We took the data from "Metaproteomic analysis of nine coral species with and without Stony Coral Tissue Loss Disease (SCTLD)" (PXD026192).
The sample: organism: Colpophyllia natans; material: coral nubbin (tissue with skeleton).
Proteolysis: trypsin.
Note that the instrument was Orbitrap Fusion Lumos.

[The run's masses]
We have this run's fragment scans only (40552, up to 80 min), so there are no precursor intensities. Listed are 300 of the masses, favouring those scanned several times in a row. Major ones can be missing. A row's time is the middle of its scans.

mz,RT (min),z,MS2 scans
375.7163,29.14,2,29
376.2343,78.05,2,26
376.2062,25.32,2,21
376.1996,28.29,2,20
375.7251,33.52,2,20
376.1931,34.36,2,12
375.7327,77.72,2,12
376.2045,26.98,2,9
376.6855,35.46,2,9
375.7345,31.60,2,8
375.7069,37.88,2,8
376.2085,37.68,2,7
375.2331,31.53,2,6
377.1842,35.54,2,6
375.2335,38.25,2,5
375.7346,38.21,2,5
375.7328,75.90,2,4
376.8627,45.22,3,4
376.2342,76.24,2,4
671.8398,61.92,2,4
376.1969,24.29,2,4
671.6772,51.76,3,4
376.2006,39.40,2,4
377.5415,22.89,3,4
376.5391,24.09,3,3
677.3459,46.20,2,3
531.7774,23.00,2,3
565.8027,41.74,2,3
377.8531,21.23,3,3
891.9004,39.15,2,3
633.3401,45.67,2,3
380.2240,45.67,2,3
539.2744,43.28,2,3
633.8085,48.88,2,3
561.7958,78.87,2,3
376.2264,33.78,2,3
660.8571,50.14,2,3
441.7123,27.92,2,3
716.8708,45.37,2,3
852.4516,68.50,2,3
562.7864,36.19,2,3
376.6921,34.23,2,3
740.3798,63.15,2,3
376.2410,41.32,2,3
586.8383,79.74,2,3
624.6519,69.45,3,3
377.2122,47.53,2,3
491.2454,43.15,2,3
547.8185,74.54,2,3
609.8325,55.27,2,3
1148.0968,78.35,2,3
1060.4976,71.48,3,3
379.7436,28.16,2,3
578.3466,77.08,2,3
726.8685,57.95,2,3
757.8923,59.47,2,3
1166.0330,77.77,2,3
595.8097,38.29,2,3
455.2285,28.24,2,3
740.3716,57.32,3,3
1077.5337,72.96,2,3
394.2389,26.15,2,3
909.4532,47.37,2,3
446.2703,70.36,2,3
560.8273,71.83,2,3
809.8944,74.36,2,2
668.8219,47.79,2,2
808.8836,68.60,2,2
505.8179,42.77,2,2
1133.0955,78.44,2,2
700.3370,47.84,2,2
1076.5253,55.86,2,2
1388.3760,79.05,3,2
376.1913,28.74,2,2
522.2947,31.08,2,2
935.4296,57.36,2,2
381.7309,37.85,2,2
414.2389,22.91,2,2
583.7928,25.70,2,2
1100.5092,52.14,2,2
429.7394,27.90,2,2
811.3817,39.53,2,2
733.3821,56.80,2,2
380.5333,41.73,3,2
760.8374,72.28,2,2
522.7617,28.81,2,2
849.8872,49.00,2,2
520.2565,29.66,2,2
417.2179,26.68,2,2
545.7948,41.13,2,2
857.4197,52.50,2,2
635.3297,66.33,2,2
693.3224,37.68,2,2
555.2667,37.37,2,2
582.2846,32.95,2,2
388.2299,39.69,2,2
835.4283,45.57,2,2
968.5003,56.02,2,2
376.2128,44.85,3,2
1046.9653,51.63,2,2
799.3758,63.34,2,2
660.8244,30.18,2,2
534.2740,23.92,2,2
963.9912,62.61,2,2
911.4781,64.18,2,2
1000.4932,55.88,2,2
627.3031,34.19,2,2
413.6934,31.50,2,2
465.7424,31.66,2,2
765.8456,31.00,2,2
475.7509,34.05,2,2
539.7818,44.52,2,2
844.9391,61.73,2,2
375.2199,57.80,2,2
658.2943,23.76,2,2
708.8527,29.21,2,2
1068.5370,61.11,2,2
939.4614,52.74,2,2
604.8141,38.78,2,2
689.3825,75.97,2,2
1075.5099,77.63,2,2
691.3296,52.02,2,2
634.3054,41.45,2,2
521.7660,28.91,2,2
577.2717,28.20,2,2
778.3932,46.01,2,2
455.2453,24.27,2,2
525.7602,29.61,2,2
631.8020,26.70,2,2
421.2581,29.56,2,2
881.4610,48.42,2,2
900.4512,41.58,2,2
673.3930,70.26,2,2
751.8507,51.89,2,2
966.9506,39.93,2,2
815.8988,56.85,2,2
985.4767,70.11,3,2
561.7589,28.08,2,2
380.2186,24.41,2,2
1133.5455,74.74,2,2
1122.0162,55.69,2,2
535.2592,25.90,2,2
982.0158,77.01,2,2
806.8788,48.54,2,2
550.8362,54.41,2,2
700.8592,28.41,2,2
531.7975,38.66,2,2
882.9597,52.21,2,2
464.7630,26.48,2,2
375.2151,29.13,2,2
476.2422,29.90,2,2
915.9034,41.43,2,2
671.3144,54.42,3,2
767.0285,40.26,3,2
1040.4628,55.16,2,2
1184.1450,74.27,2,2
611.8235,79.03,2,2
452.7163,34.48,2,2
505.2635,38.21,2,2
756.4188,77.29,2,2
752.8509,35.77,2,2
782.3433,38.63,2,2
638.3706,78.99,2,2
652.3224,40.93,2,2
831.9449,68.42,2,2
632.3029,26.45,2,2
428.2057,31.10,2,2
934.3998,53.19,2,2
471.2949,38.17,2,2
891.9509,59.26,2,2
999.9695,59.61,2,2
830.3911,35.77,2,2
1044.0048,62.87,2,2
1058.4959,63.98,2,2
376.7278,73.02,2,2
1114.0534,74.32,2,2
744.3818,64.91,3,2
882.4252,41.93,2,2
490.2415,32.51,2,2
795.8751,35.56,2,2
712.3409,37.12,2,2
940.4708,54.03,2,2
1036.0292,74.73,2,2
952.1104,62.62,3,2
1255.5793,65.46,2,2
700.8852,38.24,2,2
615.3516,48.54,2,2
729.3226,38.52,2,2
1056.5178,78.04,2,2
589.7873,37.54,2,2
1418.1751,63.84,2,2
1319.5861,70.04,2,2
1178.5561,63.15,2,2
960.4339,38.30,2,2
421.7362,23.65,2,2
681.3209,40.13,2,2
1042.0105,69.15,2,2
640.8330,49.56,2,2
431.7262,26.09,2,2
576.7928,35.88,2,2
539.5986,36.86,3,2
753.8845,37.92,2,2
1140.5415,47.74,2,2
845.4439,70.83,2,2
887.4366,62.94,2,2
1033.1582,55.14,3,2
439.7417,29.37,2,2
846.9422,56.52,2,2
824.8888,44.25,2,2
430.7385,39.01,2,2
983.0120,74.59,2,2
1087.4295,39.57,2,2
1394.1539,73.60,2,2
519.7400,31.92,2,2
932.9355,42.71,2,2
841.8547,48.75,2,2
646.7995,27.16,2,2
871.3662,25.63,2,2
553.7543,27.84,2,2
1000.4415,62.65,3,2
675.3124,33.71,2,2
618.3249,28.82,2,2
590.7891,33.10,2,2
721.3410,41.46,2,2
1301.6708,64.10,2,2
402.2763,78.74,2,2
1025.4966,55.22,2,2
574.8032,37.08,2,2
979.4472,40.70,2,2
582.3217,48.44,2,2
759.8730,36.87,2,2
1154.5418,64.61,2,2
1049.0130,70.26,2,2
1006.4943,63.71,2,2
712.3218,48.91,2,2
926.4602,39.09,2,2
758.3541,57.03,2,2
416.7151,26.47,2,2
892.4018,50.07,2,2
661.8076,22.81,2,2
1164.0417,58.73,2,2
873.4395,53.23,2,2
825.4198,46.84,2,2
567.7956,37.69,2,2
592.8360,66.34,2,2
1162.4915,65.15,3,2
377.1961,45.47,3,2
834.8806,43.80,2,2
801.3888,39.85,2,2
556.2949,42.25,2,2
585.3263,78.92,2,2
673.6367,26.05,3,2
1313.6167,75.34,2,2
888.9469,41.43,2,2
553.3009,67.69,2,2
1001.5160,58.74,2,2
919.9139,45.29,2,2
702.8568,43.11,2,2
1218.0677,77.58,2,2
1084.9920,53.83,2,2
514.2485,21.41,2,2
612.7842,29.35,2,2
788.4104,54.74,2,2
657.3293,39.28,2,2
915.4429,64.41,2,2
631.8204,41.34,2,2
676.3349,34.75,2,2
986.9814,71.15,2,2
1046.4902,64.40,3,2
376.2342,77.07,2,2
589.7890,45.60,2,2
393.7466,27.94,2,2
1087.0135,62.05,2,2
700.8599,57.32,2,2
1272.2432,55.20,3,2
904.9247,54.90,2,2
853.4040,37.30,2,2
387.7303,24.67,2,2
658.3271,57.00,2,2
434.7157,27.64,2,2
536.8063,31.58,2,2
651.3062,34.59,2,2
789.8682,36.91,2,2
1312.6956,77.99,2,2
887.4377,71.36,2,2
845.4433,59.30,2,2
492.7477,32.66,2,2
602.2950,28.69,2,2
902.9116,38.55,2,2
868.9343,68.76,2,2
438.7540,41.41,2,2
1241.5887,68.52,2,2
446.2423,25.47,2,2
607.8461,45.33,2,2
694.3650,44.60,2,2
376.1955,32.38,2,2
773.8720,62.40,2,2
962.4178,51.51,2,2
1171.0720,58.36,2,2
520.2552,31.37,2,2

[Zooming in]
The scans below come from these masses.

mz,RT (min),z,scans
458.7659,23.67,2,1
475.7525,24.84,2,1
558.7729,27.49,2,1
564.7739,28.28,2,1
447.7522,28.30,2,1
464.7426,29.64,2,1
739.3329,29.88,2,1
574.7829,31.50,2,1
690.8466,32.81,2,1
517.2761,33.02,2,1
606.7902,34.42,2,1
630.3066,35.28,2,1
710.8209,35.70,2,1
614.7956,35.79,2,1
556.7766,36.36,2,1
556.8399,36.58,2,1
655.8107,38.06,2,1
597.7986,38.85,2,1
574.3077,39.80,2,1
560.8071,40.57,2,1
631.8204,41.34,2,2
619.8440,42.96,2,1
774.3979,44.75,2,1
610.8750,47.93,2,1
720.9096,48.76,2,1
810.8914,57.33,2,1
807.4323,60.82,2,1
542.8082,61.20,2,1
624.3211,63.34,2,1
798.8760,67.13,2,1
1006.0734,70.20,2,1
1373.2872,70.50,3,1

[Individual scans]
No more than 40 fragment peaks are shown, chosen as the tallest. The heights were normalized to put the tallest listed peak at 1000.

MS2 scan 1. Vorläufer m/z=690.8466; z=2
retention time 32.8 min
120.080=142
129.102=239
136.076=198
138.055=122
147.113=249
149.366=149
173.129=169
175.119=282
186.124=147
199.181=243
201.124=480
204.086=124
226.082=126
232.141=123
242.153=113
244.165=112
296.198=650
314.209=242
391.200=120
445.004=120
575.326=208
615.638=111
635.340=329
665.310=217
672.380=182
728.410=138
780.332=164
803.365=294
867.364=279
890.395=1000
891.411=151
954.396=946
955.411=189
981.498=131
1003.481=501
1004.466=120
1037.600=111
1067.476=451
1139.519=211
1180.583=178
Matched peaks: a2+ = 173.129; y1+ = 175.119; b2+ = 201.124; y2+ = 232.141; b3-H2O+ = 296.198; b3+ = 314.209; y6+ = 665.310; y7+ = 780.332; y8-CH4SO+ = 803.365; y8+ = 867.364; y9-CH4SO+ = 890.395; y9+ = 954.396; y10-CH4SO+ = 1003.481; y10+ = 1067.476
Best candidate: ISIISSDSQAM(ox)GR (confident, 99%)

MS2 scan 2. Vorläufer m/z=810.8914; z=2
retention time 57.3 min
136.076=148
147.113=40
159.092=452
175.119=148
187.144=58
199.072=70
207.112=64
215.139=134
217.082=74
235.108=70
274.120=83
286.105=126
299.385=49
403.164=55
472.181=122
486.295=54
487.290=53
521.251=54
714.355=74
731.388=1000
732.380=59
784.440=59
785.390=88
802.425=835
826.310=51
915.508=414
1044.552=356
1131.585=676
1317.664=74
Matched peaks: immonium W = 159.092; y1+ = 175.119; b2-H2O+ = 199.072; b2+ = 217.082; internal SW = 274.120; b3-H2O+ = 286.105; internal WSE = 403.164; b4-H2O+ = 472.181; y4+ = 521.251; y6-NH3+ = 714.355; y6+ = 731.388; y7+ = 802.425; y8+ = 915.508; y9+ = 1044.552; y10+ = 1131.585; y11+ = 1317.664
Best candidate: DTSWSEIAPLSC(cam)VR (confident, 99%)

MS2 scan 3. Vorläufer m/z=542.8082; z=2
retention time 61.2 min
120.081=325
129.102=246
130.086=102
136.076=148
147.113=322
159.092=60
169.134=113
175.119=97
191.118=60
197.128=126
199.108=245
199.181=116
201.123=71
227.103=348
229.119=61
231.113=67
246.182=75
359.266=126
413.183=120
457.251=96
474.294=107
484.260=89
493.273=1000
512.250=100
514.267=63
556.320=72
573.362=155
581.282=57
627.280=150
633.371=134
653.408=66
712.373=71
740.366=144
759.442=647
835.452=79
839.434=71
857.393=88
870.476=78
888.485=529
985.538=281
Matched peaks: y1-H2O+ = 129.102; y1-NH3+ = 130.086; y1+ = 147.113; immonium W = 159.092; a2+ = 169.134; b2+ = 197.128; internal PE-CO = 199.108; internal DL-CO = 201.123; internal PE = 227.103; internal DL = 229.119; y2+ = 246.182; y3+ = 359.266; internal PEW = 413.183; y4+ = 474.294; a4+ = 484.260; y8++ = 493.273; b4+ = 512.250; internal WVDL = 514.267; y5+ = 573.362; internal PEWVD = 627.280; internal PEWVDL = 740.366; y6+ = 759.442; b7+ = 839.434; y7-H2O+ = 870.476; y7+ = 888.485; y8+ = 985.538
Best candidate: VPEWVDLVK (confident, 99%)

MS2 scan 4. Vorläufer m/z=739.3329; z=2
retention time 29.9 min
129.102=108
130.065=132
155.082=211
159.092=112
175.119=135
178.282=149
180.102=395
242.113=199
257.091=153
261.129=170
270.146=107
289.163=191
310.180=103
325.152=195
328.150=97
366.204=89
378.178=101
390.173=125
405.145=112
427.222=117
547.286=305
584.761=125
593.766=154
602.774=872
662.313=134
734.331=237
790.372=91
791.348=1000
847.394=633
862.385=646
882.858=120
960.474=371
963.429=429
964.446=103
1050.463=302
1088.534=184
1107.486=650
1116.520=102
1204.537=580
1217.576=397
Matched peaks: internal PG = 155.082; immonium W = 159.092; y1+ = 175.119; internal SPG = 242.113; y2+ = 289.163; y12-H2O++ = 593.766; y12++ = 602.774; y6+ = 734.331; y7+ = 791.348; y8+ = 862.385; y9+ = 963.429; y10+ = 1050.463; y11+ = 1107.486; y12+ = 1204.537
Best candidate: WSPGSTAGGC(cam)VENR (confident, 99%)

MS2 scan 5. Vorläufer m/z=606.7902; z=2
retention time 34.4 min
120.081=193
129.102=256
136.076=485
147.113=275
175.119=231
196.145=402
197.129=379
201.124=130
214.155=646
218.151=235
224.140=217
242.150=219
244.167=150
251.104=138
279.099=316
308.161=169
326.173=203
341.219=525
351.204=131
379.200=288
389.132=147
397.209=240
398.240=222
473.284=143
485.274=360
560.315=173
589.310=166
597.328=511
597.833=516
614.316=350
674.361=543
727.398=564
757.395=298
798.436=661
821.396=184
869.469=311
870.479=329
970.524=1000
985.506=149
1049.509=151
Matched peaks: immonium Y = 136.076; y1+ = 175.119; a2+ = 251.104; b2+ = 279.099; y4+ = 473.284; y5+ = 560.315; y6+ = 674.361; y7-CH4SO+ = 757.395; y7+ = 821.396; y8-CH4SO+ = 870.479; y9-CH4SO+ = 985.506; y9+ = 1049.509
Best candidate: YDLM(ox)NSINAR (confident, 99%)
Likely also present: QLTAALESGPPK [z=2] - y1+ = 147.113; b2+ = 242.150; y2+ = 244.167; y3+ = 341.219; y4+ = 398.240; b5+ = 485.274; y6+ = 614.316; b7+ = 727.398; y8+ = 798.436; y9+ = 869.469; y10+ = 970.524

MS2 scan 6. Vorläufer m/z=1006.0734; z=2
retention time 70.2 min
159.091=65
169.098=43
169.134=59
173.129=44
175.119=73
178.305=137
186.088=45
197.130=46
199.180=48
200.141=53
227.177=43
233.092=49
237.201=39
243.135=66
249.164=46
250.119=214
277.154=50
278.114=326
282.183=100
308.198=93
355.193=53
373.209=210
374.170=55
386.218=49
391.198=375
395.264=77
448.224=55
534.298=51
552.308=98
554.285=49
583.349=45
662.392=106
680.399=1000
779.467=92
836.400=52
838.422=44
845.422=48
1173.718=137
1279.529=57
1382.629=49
Matched peaks: internal PA = 169.098; internal VP-CO = 169.134; internal VP = 197.130; internal LI-CO = 199.180; internal LI = 227.177; a2+ = 250.119; internal YL = 277.154; b2+ = 278.114; internal PAL = 282.183; internal PPL = 308.198; y3+ = 373.209; b3-NH3+ = 374.170; b3+ = 391.198; internal PALI = 395.264; y5+ = 583.349; y6-H2O+ = 662.392; y6+ = 680.399; y7+ = 779.467; y11+ = 1173.718
Best candidate: NYLIAN(deam)FPALIVPPLPEK picked at isotope +1 (fairly confident, 85%)

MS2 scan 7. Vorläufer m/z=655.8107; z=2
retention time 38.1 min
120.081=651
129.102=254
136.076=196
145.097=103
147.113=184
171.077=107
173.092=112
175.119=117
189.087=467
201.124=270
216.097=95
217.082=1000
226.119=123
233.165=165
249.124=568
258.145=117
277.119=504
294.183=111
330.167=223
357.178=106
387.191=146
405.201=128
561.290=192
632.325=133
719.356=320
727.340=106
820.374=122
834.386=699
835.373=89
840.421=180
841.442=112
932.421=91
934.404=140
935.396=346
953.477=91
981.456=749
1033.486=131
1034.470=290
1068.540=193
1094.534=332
Matched peaks: immonium F = 120.081; y1-H2O+ = 129.102; y1+ = 147.113; a2+ = 189.087; internal SAG = 216.097; b2+ = 217.082; y2-H2O+ = 258.145; b3+ = 330.167; internal AGVE = 357.178; y3-H2O+ = 387.191; y3+ = 405.201; y5+ = 561.290; y6+ = 632.325; y7+ = 719.356; y8+ = 834.386; y9+ = 981.456; y10+ = 1094.534
Best candidate: SELFDSAGVEEK (confident, 99%)

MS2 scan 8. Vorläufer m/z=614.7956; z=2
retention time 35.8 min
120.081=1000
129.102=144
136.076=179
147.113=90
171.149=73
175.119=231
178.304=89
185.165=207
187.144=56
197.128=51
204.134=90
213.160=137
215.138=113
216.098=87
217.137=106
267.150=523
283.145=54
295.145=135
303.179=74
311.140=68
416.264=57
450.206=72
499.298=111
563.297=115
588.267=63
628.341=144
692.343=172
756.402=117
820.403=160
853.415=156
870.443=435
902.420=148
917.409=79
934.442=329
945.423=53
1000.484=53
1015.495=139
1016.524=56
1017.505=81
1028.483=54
Matched peaks: immonium F = 120.081; y1+ = 175.119; a2+ = 267.150; b2+ = 295.145; y2+ = 303.179; y3+ = 416.264; y4-CH4SO+ = 499.298; y4+ = 563.297; y5-CH4SO+ = 628.341; y5+ = 692.343; y6-CH4SO+ = 756.402; y6+ = 820.403; y7-CH4SO+ = 870.443; y7+ = 934.442
Best candidate: FFNQEM(ox)LQR (confident, 99%)

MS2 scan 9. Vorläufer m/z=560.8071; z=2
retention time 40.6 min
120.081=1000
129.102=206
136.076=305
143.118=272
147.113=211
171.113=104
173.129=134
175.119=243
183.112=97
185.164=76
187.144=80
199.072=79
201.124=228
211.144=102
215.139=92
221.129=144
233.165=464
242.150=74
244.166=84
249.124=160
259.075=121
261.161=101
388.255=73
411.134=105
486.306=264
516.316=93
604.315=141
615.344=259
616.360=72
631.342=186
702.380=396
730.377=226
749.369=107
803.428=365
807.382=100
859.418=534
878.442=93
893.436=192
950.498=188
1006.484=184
Matched peaks: immonium F = 120.081; y1-H2O+ = 129.102; a2+ = 143.118; y1+ = 147.113; b2+ = 171.113; y3+ = 388.255; y4+ = 516.316; y5+ = 631.342; y6+ = 702.380; y7+ = 803.428; y8+ = 950.498
Best candidate: GLFTADQQLK (confident, 99%)

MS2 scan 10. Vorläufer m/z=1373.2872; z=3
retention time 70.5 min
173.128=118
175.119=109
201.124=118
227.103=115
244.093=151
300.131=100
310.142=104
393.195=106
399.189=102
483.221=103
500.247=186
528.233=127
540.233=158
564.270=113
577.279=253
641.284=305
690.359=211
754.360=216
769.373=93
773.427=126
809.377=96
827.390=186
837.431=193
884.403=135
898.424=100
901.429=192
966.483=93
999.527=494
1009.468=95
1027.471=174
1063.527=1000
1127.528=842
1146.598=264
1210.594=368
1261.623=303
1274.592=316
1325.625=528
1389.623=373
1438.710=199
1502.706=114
Matched peaks: a2+ = 173.128; y1+ = 175.119; b2+ = 201.124; internal PE = 227.103; internal QD = 244.093; internal GQN = 300.131; internal PTEA = 399.189; b5-NH3+ = 483.221; b5+ = 500.247; internal PTEAE = 528.233; y4+ = 540.233; y9++ = 564.270; y5+ = 641.284; y6+ = 754.360; b8-H2O+ = 809.377; b8+ = 827.390; y7-NH3+ = 884.403; b9+ = 898.424; y7+ = 901.429; b10+ = 1027.471; y9+ = 1127.528; y10+ = 1274.592; y11+ = 1389.623; y12+ = 1502.706
Best candidate: SLGQNPTEAELQDM(ox)INEVDADGNGTIDFPEFLTM(diox)MAR (doubtful, 20%); else SLGQNPTEAELQDM(ox)INEVDADGNGTIDFPEFLTMM(diox)AR (doubtful, 20%)

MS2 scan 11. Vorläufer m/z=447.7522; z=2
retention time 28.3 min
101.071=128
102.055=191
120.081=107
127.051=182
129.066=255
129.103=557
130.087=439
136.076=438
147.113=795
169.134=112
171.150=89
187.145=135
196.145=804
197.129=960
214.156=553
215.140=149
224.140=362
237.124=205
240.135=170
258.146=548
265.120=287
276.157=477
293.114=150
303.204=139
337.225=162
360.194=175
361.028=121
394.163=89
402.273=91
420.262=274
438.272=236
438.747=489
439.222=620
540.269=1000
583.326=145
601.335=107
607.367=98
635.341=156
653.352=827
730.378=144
Matched peaks: a1+ = 101.071; immonium E = 102.055; y1-H2O+ = 129.103; y1-NH3+ = 130.087; immonium Y = 136.076; y1+ = 147.113; internal LT-CO = 187.145; internal LT-H2O = 197.129; a2+ = 214.156; internal LT = 215.140; b2-H2O+ = 224.140; internal TY-CO = 237.124; y2-H2O+ = 258.146; internal TY = 265.120; y2+ = 276.157; internal YE = 293.114; b3-H2O+ = 337.225; internal TYE = 394.163; b4-H2O+ = 438.272; precursor-H2O++ = 438.747; y3+ = 439.222; y4+ = 540.269; b5-H2O+ = 601.335; y5-H2O+ = 635.341; y5+ = 653.352; b6-H2O+ = 730.378
Best candidate: QILTYEK (confident, 99%)

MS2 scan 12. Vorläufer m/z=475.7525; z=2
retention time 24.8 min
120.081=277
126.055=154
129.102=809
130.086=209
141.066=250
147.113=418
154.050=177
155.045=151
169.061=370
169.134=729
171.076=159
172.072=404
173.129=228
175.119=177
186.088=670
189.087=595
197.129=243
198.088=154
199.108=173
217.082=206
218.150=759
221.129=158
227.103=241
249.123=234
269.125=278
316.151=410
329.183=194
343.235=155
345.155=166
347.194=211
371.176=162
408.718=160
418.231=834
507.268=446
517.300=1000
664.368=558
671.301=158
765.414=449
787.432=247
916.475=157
Matched peaks: immonium F = 120.081; y1-H2O+ = 129.102; y1-NH3+ = 130.086; y1+ = 147.113; b2-NH3+ = 169.061; b2+ = 186.088; y2+ = 218.150; internal TF-CO = 221.129; internal TF = 249.123; b3-H2O+ = 269.125; y3-H2O+ = 329.183; y3+ = 347.194; y4+ = 418.231; y5+ = 517.300; y6+ = 664.368; y7+ = 765.414
Best candidate: ANTFVAEAK (confident, 99%)

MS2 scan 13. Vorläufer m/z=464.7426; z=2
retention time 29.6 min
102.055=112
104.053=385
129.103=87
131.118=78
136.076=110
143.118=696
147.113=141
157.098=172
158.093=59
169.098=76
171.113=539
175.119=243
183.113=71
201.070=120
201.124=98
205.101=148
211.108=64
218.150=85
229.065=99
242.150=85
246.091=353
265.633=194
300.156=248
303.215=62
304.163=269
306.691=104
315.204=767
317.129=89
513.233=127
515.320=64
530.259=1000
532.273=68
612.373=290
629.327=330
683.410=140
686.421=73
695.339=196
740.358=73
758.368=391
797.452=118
Matched peaks: immonium E = 102.055; a2+ = 143.118; y1-NH3+ = 158.093; b2+ = 171.113; y1+ = 175.119; y4++ = 265.633; b3+ = 300.156; y2+ = 304.163; y4-NH3+ = 513.233; y4+ = 530.259; y5+ = 629.327; y6-H2O+ = 740.358; y6+ = 758.368
Best candidate: GLEVPEER (leaning, 80%)

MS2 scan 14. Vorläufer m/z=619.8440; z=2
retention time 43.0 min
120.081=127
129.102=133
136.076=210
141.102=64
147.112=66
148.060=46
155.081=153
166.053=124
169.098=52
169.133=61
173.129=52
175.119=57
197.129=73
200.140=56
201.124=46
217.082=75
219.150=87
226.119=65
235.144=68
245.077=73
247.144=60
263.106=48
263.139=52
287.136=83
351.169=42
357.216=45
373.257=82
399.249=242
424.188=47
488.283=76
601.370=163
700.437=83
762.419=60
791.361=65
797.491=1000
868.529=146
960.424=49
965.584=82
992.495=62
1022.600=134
Matched peaks: internal PA-CO = 141.102; internal GP = 155.081; internal PA = 169.098; internal PV-CO = 169.133; y1+ = 175.119; internal PV = 197.129; b2+ = 217.082; internal GPA = 226.119; y3+ = 373.257; y7++ = 399.249; b5-H2O+ = 424.188; y4+ = 488.283; y5+ = 601.370; y6+ = 700.437; y7+ = 797.491; y8+ = 868.529; y9+ = 965.584; y10+ = 1022.600
Best candidate: TDGPAPVIDVVR (confident, 99%)

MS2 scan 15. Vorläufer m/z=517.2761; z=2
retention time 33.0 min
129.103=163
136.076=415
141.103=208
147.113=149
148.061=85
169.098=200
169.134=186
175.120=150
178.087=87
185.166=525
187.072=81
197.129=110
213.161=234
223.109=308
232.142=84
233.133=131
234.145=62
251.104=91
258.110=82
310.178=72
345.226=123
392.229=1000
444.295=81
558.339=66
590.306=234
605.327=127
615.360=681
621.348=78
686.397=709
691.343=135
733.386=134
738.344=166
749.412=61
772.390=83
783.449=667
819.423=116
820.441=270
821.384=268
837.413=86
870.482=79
Matched peaks: immonium Y = 136.076; internal PA-CO = 141.103; internal PA = 169.098; y1+ = 175.120; internal VI-CO = 185.166; internal VI = 213.161; a2+ = 223.109; y2+ = 232.142; b2+ = 251.104; y3+ = 345.226; y8++ = 392.229; y4+ = 444.295; y5+ = 558.339; y6+ = 615.360; y7+ = 686.397; y8+ = 783.449; y9+ = 870.482
Best candidate: YSPAGNVIGR (confident, 99%)

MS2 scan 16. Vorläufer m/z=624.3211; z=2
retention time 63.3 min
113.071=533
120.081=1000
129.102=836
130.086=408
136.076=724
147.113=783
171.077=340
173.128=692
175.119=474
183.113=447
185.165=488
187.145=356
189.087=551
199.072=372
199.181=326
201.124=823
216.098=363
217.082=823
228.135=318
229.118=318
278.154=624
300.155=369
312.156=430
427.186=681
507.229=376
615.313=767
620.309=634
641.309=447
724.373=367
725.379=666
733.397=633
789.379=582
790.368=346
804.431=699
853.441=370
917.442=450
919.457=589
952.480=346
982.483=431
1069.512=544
Matched peaks: y1-H2O+ = 129.102; y1-NH3+ = 130.086; y1+ = 147.113; b2-NH3+ = 199.072; b2+ = 216.098; y2+ = 278.154; internal LDA = 300.155; b3-NH3+ = 312.156; b4-NH3+ = 427.186; y4+ = 507.229; precursor-H2O++ = 615.313; y5+ = 620.309; y6+ = 733.397; y7+ = 804.431; y8+ = 919.457; b9-H2O+ = 952.480
Best candidate: QSLDALLNDMK (confident, 99%)

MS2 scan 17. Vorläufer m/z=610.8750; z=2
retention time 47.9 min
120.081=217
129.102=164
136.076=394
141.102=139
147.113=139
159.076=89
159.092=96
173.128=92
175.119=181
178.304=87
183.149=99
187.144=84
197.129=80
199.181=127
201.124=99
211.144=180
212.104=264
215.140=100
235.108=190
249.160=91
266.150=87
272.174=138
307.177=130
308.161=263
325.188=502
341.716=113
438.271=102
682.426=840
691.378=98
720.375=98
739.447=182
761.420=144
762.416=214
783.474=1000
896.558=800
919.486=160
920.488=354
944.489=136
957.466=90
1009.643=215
Matched peaks: y1+ = 175.119; internal PL-CO = 183.149; internal IT-CO = 187.144; internal PV = 197.129; internal PL = 211.144; b2+ = 212.104; internal IT = 215.140; y2+ = 272.174; b3-H2O+ = 307.177; b3-NH3+ = 308.161; b3+ = 325.188; y6++ = 341.716; b4+ = 438.271; y6+ = 682.426; y7+ = 783.474; y8+ = 896.558; y9+ = 1009.643
Best candidate: NPLITPVITPR (confident, 99%)

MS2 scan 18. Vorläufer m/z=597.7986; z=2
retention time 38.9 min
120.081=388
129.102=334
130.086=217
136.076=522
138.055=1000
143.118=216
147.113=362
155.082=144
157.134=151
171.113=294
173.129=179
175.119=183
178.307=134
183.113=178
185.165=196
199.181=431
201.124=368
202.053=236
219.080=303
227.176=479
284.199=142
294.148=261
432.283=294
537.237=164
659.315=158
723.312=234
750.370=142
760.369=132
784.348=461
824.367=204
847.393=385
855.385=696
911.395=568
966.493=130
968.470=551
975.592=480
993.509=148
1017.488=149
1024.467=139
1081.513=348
Matched peaks: y1-H2O+ = 129.102; y1-NH3+ = 130.086; a2+ = 143.118; y1+ = 147.113; b2+ = 171.113; b3+ = 284.199; y2+ = 294.148; y4+ = 537.237; y5-CH4SO+ = 659.315; y5+ = 723.312; y6-CH4SO+ = 760.369; y6+ = 824.367; y7-CH4SO+ = 847.393; y7+ = 911.395; y8+ = 1024.467; y9+ = 1081.513
Best candidate: LGISTWQDM(ox)K (confident, 99%)

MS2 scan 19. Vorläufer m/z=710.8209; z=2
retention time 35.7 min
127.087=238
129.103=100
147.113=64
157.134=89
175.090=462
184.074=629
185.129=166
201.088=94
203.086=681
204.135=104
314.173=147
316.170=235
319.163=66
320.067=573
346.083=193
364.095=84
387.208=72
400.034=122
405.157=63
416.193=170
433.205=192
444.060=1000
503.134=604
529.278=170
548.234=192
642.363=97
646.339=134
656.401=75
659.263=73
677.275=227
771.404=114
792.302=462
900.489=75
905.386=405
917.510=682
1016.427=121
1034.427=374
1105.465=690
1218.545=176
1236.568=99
Matched peaks: y1-H2O+ = 129.103; y1+ = 147.113; internal IA-CO = 157.134; a2+ = 175.090; internal IA = 185.129; internal AE = 201.088; b2+ = 203.086; y2+ = 204.135; internal IAE = 314.173; b3+ = 316.170; y3+ = 319.163; b4+ = 387.208; y4+ = 433.205; y5+ = 548.234; y6-H2O+ = 659.263; y6+ = 677.275; y7+ = 792.302; y8+ = 905.386; y9-H2O+ = 1016.427; y9+ = 1034.427; y10+ = 1105.465; y11+ = 1218.545
Best candidate: AMIAEIDEDNDGK (confident, 99%)

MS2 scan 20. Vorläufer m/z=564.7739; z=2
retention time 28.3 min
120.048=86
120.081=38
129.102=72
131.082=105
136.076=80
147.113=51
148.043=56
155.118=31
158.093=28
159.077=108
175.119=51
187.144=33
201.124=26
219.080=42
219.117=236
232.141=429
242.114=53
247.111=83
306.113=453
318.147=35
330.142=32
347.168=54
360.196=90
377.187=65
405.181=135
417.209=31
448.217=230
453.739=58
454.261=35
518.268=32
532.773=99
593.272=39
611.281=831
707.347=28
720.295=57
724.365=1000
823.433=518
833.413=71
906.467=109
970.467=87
Matched peaks: a2+ = 131.082; immonium Y = 136.076; y1-NH3+ = 158.093; b2+ = 159.077; y1+ = 175.119; internal AM(ox) = 219.080; internal M(ox)V-CO = 219.117; y2+ = 232.141; b3-CH4SO+ = 242.114; internal M(ox)V = 247.111; b3+ = 306.113; internal AM(ox)V = 318.147; y3-NH3+ = 330.142; y3+ = 347.168; internal M(ox)VL = 360.196; a4+ = 377.187; b4+ = 405.181; y4+ = 448.217; b5+ = 518.268; precursor-CH4SO++ = 532.773; y5-H2O+ = 593.272; y5+ = 611.281; y6+ = 724.365; y7+ = 823.433; y8-CH4SO+ = 906.467; y8+ = 970.467
Best candidate: SAM(ox)VLYTDGR (confident, 99%)

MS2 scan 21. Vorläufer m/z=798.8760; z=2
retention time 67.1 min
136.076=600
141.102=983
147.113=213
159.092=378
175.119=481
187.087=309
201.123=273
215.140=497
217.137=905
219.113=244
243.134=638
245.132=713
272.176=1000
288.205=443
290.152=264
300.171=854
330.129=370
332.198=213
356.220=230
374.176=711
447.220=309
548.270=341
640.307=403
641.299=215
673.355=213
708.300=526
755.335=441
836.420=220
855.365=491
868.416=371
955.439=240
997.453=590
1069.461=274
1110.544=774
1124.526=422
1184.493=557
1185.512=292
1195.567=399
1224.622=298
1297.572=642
Matched peaks: y1+ = 147.113; immonium W = 159.092; a2+ = 272.176; b2+ = 300.171; internal DDV = 330.129; y4+ = 447.220; y5+ = 548.270; y6+ = 708.300; y7+ = 855.365; y9+ = 1069.461; y10+ = 1184.493; y11+ = 1297.572
Best candidate: LWLDDVFC(cam)TGNEK (confident, 99%)

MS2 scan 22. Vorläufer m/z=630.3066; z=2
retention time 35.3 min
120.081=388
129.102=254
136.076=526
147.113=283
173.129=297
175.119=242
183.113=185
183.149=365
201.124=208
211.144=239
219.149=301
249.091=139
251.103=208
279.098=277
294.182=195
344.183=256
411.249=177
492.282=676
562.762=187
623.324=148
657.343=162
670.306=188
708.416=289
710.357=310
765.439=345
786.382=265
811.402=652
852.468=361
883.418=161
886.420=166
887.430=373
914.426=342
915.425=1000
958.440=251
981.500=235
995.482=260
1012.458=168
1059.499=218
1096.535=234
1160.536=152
Matched peaks: immonium F = 120.081; y1-H2O+ = 129.102; y1+ = 147.113; a2+ = 173.129; b2-H2O+ = 183.113; b2+ = 201.124; y2+ = 294.182; y4+ = 492.282; y5+ = 623.324; y6+ = 710.357; y7+ = 811.402; y8+ = 958.440; y10-CH4SO+ = 1096.535; y10+ = 1160.536
Best candidate: VTTM(ox)TSMPTFK (confident, 99%)

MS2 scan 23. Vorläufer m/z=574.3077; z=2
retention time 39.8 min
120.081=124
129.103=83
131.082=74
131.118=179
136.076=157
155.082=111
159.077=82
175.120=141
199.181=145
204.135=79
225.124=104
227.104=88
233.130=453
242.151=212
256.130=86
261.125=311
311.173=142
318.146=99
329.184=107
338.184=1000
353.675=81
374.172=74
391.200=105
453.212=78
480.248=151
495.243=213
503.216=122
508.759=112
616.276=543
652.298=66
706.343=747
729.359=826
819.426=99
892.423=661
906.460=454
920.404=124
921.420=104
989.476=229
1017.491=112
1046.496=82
Matched peaks: immonium F = 120.081; y1-H2O+ = 129.103; y2+ = 204.135; b2-NH3+ = 225.124; b2+ = 242.151; b3-H2O+ = 311.173; b3+ = 329.184; y6++ = 353.675; internal PEF = 374.172; y4+ = 480.248; internal PEFE = 503.216; y9-H2O++ = 508.759; y6+ = 706.343; y7+ = 819.426; y8+ = 906.460; y9-NH3+ = 1017.491
Best candidate: IQSLPEFEGK (confident, 99%)

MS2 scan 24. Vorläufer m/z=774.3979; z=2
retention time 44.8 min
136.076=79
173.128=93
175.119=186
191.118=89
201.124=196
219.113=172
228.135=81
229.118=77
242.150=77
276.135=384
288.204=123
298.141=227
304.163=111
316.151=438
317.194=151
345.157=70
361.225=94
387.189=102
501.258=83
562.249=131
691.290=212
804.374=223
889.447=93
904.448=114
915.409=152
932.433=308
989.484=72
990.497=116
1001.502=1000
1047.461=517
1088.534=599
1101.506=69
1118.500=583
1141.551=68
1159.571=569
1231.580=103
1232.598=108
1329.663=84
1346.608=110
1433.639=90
Matched peaks: y1+ = 175.119; a2+ = 191.118; b2+ = 219.113; b3+ = 276.135; y3+ = 317.194; y12-H2O+ = 1141.551; y12+ = 1159.571; b13+ = 1231.580; y14+ = 1329.663
Best candidate: AFGLSSPATNGLDAAR (fairly confident, 90%)

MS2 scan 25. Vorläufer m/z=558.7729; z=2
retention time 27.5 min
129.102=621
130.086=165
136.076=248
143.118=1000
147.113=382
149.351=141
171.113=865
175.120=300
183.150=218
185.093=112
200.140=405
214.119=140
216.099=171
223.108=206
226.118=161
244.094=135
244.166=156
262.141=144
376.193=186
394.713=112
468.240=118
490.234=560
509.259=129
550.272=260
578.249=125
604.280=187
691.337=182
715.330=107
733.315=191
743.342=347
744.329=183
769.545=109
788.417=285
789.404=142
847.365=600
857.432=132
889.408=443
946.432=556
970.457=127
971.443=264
Matched peaks: y1-H2O+ = 129.102; y1-NH3+ = 130.086; a2+ = 143.118; y1+ = 147.113; b2+ = 171.113; internal VN = 214.119; internal NE-CO = 216.099; internal NE = 244.094; y2+ = 262.141; y4+ = 490.234; y5+ = 604.280; y6+ = 733.315; y7+ = 847.365; y8+ = 946.432
Best candidate: AVVNENPMDK (confident, 98%)

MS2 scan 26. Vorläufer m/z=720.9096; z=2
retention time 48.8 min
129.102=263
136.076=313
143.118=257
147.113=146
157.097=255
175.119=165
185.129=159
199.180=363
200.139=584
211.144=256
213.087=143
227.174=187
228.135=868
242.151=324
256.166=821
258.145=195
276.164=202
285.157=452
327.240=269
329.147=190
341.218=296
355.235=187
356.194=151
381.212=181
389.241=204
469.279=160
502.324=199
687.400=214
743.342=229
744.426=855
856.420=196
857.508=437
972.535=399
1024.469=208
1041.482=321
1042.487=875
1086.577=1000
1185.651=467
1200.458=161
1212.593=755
Matched peaks: a2+ = 129.102; y1+ = 147.113; b2+ = 157.097; internal LI-CO = 199.180; internal LI = 227.174; internal LGG = 228.135; internal QL = 242.151; b3+ = 256.166; y2-H2O+ = 258.145; a4+ = 327.240; internal VND = 329.147; b4+ = 355.235; internal LGGQ = 356.194; y3+ = 389.241; b5+ = 469.279; y4+ = 502.324; y6+ = 687.400; y7+ = 744.426; y8+ = 857.508; y9+ = 972.535; y10+ = 1086.577; y11+ = 1185.651
Best candidate: VGVVNDLGGQLIEK (confident, 99%)

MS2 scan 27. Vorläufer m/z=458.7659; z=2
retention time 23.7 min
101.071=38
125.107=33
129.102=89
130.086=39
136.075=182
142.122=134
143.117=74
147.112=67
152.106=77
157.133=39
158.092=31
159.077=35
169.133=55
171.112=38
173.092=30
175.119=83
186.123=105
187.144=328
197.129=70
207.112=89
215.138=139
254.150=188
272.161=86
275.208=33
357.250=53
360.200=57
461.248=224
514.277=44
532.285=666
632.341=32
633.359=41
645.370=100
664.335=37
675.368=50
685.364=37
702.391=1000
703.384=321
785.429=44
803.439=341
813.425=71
Matched peaks: immonium Q = 101.071; internal GI-CO = 143.117; y1-NH3+ = 158.092; internal TG = 159.077; internal GI = 171.112; internal AT = 173.092; y1+ = 175.119; a2+ = 187.144; b2-H2O+ = 197.129; b2+ = 215.138; b3-H2O+ = 254.150; b3+ = 272.161; y3+ = 360.200; y4+ = 461.248; y5-H2O+ = 514.277; y5+ = 532.285; y6+ = 645.370; y7-NH3+ = 685.364; y7+ = 702.391; y8-H2O+ = 785.429; y8+ = 803.439
Best candidate: LTGIATQGR (tentative, 50%); else ITGIATQGR (tentative, 50%)

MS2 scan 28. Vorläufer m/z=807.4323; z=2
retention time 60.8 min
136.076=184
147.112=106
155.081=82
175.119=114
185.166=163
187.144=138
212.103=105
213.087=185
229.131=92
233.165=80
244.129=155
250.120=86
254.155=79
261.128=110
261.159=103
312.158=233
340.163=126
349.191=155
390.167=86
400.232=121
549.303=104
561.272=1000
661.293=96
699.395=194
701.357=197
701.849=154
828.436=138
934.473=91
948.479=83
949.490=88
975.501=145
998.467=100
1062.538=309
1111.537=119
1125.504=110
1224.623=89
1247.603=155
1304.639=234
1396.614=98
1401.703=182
Matched peaks: a2+ = 185.166; internal PGG = 212.103; y2+ = 244.129; internal PGGQ = 340.163; y3+ = 400.232; y5+ = 699.395; y12++ = 701.357; y6+ = 828.436; y7+ = 975.501; y8+ = 1062.538; y10+ = 1247.603; y11+ = 1304.639; y12+ = 1401.703
Best candidate: VLPGGQSFEWLRPQ (confident, 99%)

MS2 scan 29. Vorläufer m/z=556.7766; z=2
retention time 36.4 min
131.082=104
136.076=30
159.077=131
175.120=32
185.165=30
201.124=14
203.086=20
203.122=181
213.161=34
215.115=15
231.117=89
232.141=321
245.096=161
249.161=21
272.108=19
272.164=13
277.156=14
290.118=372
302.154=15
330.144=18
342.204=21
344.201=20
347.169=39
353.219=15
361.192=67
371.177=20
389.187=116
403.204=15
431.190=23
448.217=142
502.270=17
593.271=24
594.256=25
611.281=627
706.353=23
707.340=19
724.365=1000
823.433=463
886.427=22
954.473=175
Against scan 20, this peptide measures about 15.99 Da lighter. Recurring here: that scan's b2+, y1+, y2+, y3+, y4+, y5+, y6+ and y7+. Shifted by that mass: scan 20's b3+ to 290.118, b4+ to 389.187, b5+ to 502.270, y8+ to 954.473.
Matched peaks: a2+ = 131.082; immonium Y = 136.076; b2+ = 159.077; y1+ = 175.120; internal VL-CO = 185.165; internal AM = 203.086; internal MV-CO = 203.122; internal VL = 213.161; y2-NH3+ = 215.115; internal MV = 231.117; y2+ = 232.141; internal LY-CO = 249.161; b3-H2O+ = 272.108; internal LY = 277.156; b3+ = 290.118; internal AMV = 302.154; y3-NH3+ = 330.144; internal MVL = 344.201; y3+ = 347.169; a4+ = 361.192; b4-H2O+ = 371.177; b4+ = 389.187; y4-NH3+ = 431.190; y4+ = 448.217; b5+ = 502.270; y5-H2O+ = 593.271; y5-NH3+ = 594.256; y5+ = 611.281; y6-H2O+ = 706.353; y6-NH3+ = 707.340; y6+ = 724.365; y7+ = 823.433; y8+ = 954.473
Best candidate: SAMVLYTDGR (confident, 99%)

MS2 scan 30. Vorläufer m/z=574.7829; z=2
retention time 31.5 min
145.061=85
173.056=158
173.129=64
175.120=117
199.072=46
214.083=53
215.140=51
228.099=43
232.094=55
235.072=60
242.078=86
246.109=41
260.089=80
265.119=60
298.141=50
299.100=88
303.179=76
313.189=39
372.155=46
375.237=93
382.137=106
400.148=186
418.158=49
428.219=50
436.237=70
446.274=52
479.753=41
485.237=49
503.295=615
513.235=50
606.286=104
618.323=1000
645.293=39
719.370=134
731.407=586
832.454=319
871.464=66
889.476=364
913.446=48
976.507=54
Matched peaks: a2+ = 145.061; b2+ = 173.056; y1+ = 175.120; internal TI = 215.140; internal SGT-H2O = 228.099; a3+ = 232.094; b3-H2O+ = 242.078; internal SGT = 246.109; b3+ = 260.089; b4-H2O+ = 299.100; y3+ = 375.237; b5-H2O+ = 400.148; b5+ = 418.158; y9-H2O++ = 436.237; y4+ = 446.274; y10-H2O++ = 479.753; y5+ = 503.295; b6-H2O+ = 513.235; y6+ = 618.323; y7+ = 731.407; y8+ = 832.454; y9-H2O+ = 871.464; y9+ = 889.476; y10+ = 976.507
Best candidate: DGSGTIDGASLR (confident, 99%)

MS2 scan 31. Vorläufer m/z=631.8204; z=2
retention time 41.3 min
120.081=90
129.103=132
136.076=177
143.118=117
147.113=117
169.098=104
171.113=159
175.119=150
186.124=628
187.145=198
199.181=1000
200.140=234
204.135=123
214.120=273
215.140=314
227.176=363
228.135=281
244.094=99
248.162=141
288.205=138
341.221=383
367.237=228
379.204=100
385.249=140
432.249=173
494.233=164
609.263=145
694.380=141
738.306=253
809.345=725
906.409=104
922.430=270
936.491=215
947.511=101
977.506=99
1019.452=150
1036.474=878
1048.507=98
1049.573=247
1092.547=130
Matched peaks: y1-H2O+ = 129.103; y1+ = 147.113; a2+ = 199.181; internal IN-CO = 200.140; b2+ = 227.176; internal IN = 228.135; y2+ = 248.162; b3+ = 341.221; y3+ = 379.204; y4+ = 494.233; y5+ = 609.263; y6+ = 738.306; y7+ = 809.345; y8+ = 922.430; y9-NH3+ = 1019.452; y9+ = 1036.474
Best candidate: LINLAEDDMTK (confident, 99%)

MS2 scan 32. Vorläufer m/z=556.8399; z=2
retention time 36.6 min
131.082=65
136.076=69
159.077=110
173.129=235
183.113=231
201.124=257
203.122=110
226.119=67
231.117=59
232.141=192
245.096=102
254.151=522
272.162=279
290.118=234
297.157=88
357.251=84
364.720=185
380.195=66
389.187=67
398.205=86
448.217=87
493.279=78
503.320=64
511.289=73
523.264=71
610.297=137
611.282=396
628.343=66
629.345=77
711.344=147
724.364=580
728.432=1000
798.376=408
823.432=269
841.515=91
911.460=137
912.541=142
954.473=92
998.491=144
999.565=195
Matched peaks: a2+ = 173.129; b2-H2O+ = 183.113; b2+ = 201.124; internal PQ = 226.119; b3-H2O+ = 254.151; b3+ = 272.162; internal PQA = 297.157; y7++ = 364.720; internal PQAT = 398.205; y5+ = 503.320; internal PQATI = 511.289; y7+ = 728.432; y8+ = 841.515
Best candidate: ISALPQATIAK (confident, 99%)
Likely also present: SAMVLYTDGR [z=2] - b2+ = 159.077; y2+ = 232.141; b3+ = 290.118; b4+ = 389.187; y4+ = 448.217; y5+ = 611.282; y6+ = 724.364; y7+ = 823.432; y8+ = 954.473

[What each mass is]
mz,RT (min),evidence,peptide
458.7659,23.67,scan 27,LTGIATQGR (I or L uncertain)
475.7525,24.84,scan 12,ANTFVAEAK
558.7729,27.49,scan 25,AVVNENPMDK
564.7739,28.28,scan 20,SAM(ox)VLYTDGR
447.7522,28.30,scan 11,QILTYEK
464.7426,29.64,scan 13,GLEVPEER (uncertain)
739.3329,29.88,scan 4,WSPGSTAGGC(cam)VENR
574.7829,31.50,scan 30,DGSGTIDGASLR
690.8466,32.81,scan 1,ISIISSDSQAM(ox)GR
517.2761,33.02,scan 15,YSPAGNVIGR
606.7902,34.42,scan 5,YDLM(ox)NSINAR
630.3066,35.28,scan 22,VTTM(ox)TSMPTFK
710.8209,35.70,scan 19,AMIAEIDEDNDGK
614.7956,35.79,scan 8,FFNQEM(ox)LQR
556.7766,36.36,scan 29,SAMVLYTDGR
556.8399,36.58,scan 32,ISALPQATIAK
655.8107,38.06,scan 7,SELFDSAGVEEK
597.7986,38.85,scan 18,LGISTWQDM(ox)K
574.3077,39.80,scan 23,IQSLPEFEGK
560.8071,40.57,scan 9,GLFTADQQLK
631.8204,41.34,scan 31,LINLAEDDMTK
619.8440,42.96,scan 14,TDGPAPVIDVVR
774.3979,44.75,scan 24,AFGLSSPATNGLDAAR
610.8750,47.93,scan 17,NPLITPVITPR
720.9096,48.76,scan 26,VGVVNDLGGQLIEK
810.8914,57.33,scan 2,DTSWSEIAPLSC(cam)VR
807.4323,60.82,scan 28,VLPGGQSFEWLRPQ
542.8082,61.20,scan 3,VPEWVDLVK
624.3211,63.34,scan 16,QSLDALLNDMK
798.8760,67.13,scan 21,LWLDDVFC(cam)TGNEK
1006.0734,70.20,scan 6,NYLIAN(deam)FPALIVPPLPEK picked at isotope +1
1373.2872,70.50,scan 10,SLGQNPTEAELQDM(ox)INEVDADGNGTIDFPEFLTM(diox)MAR (only a guess)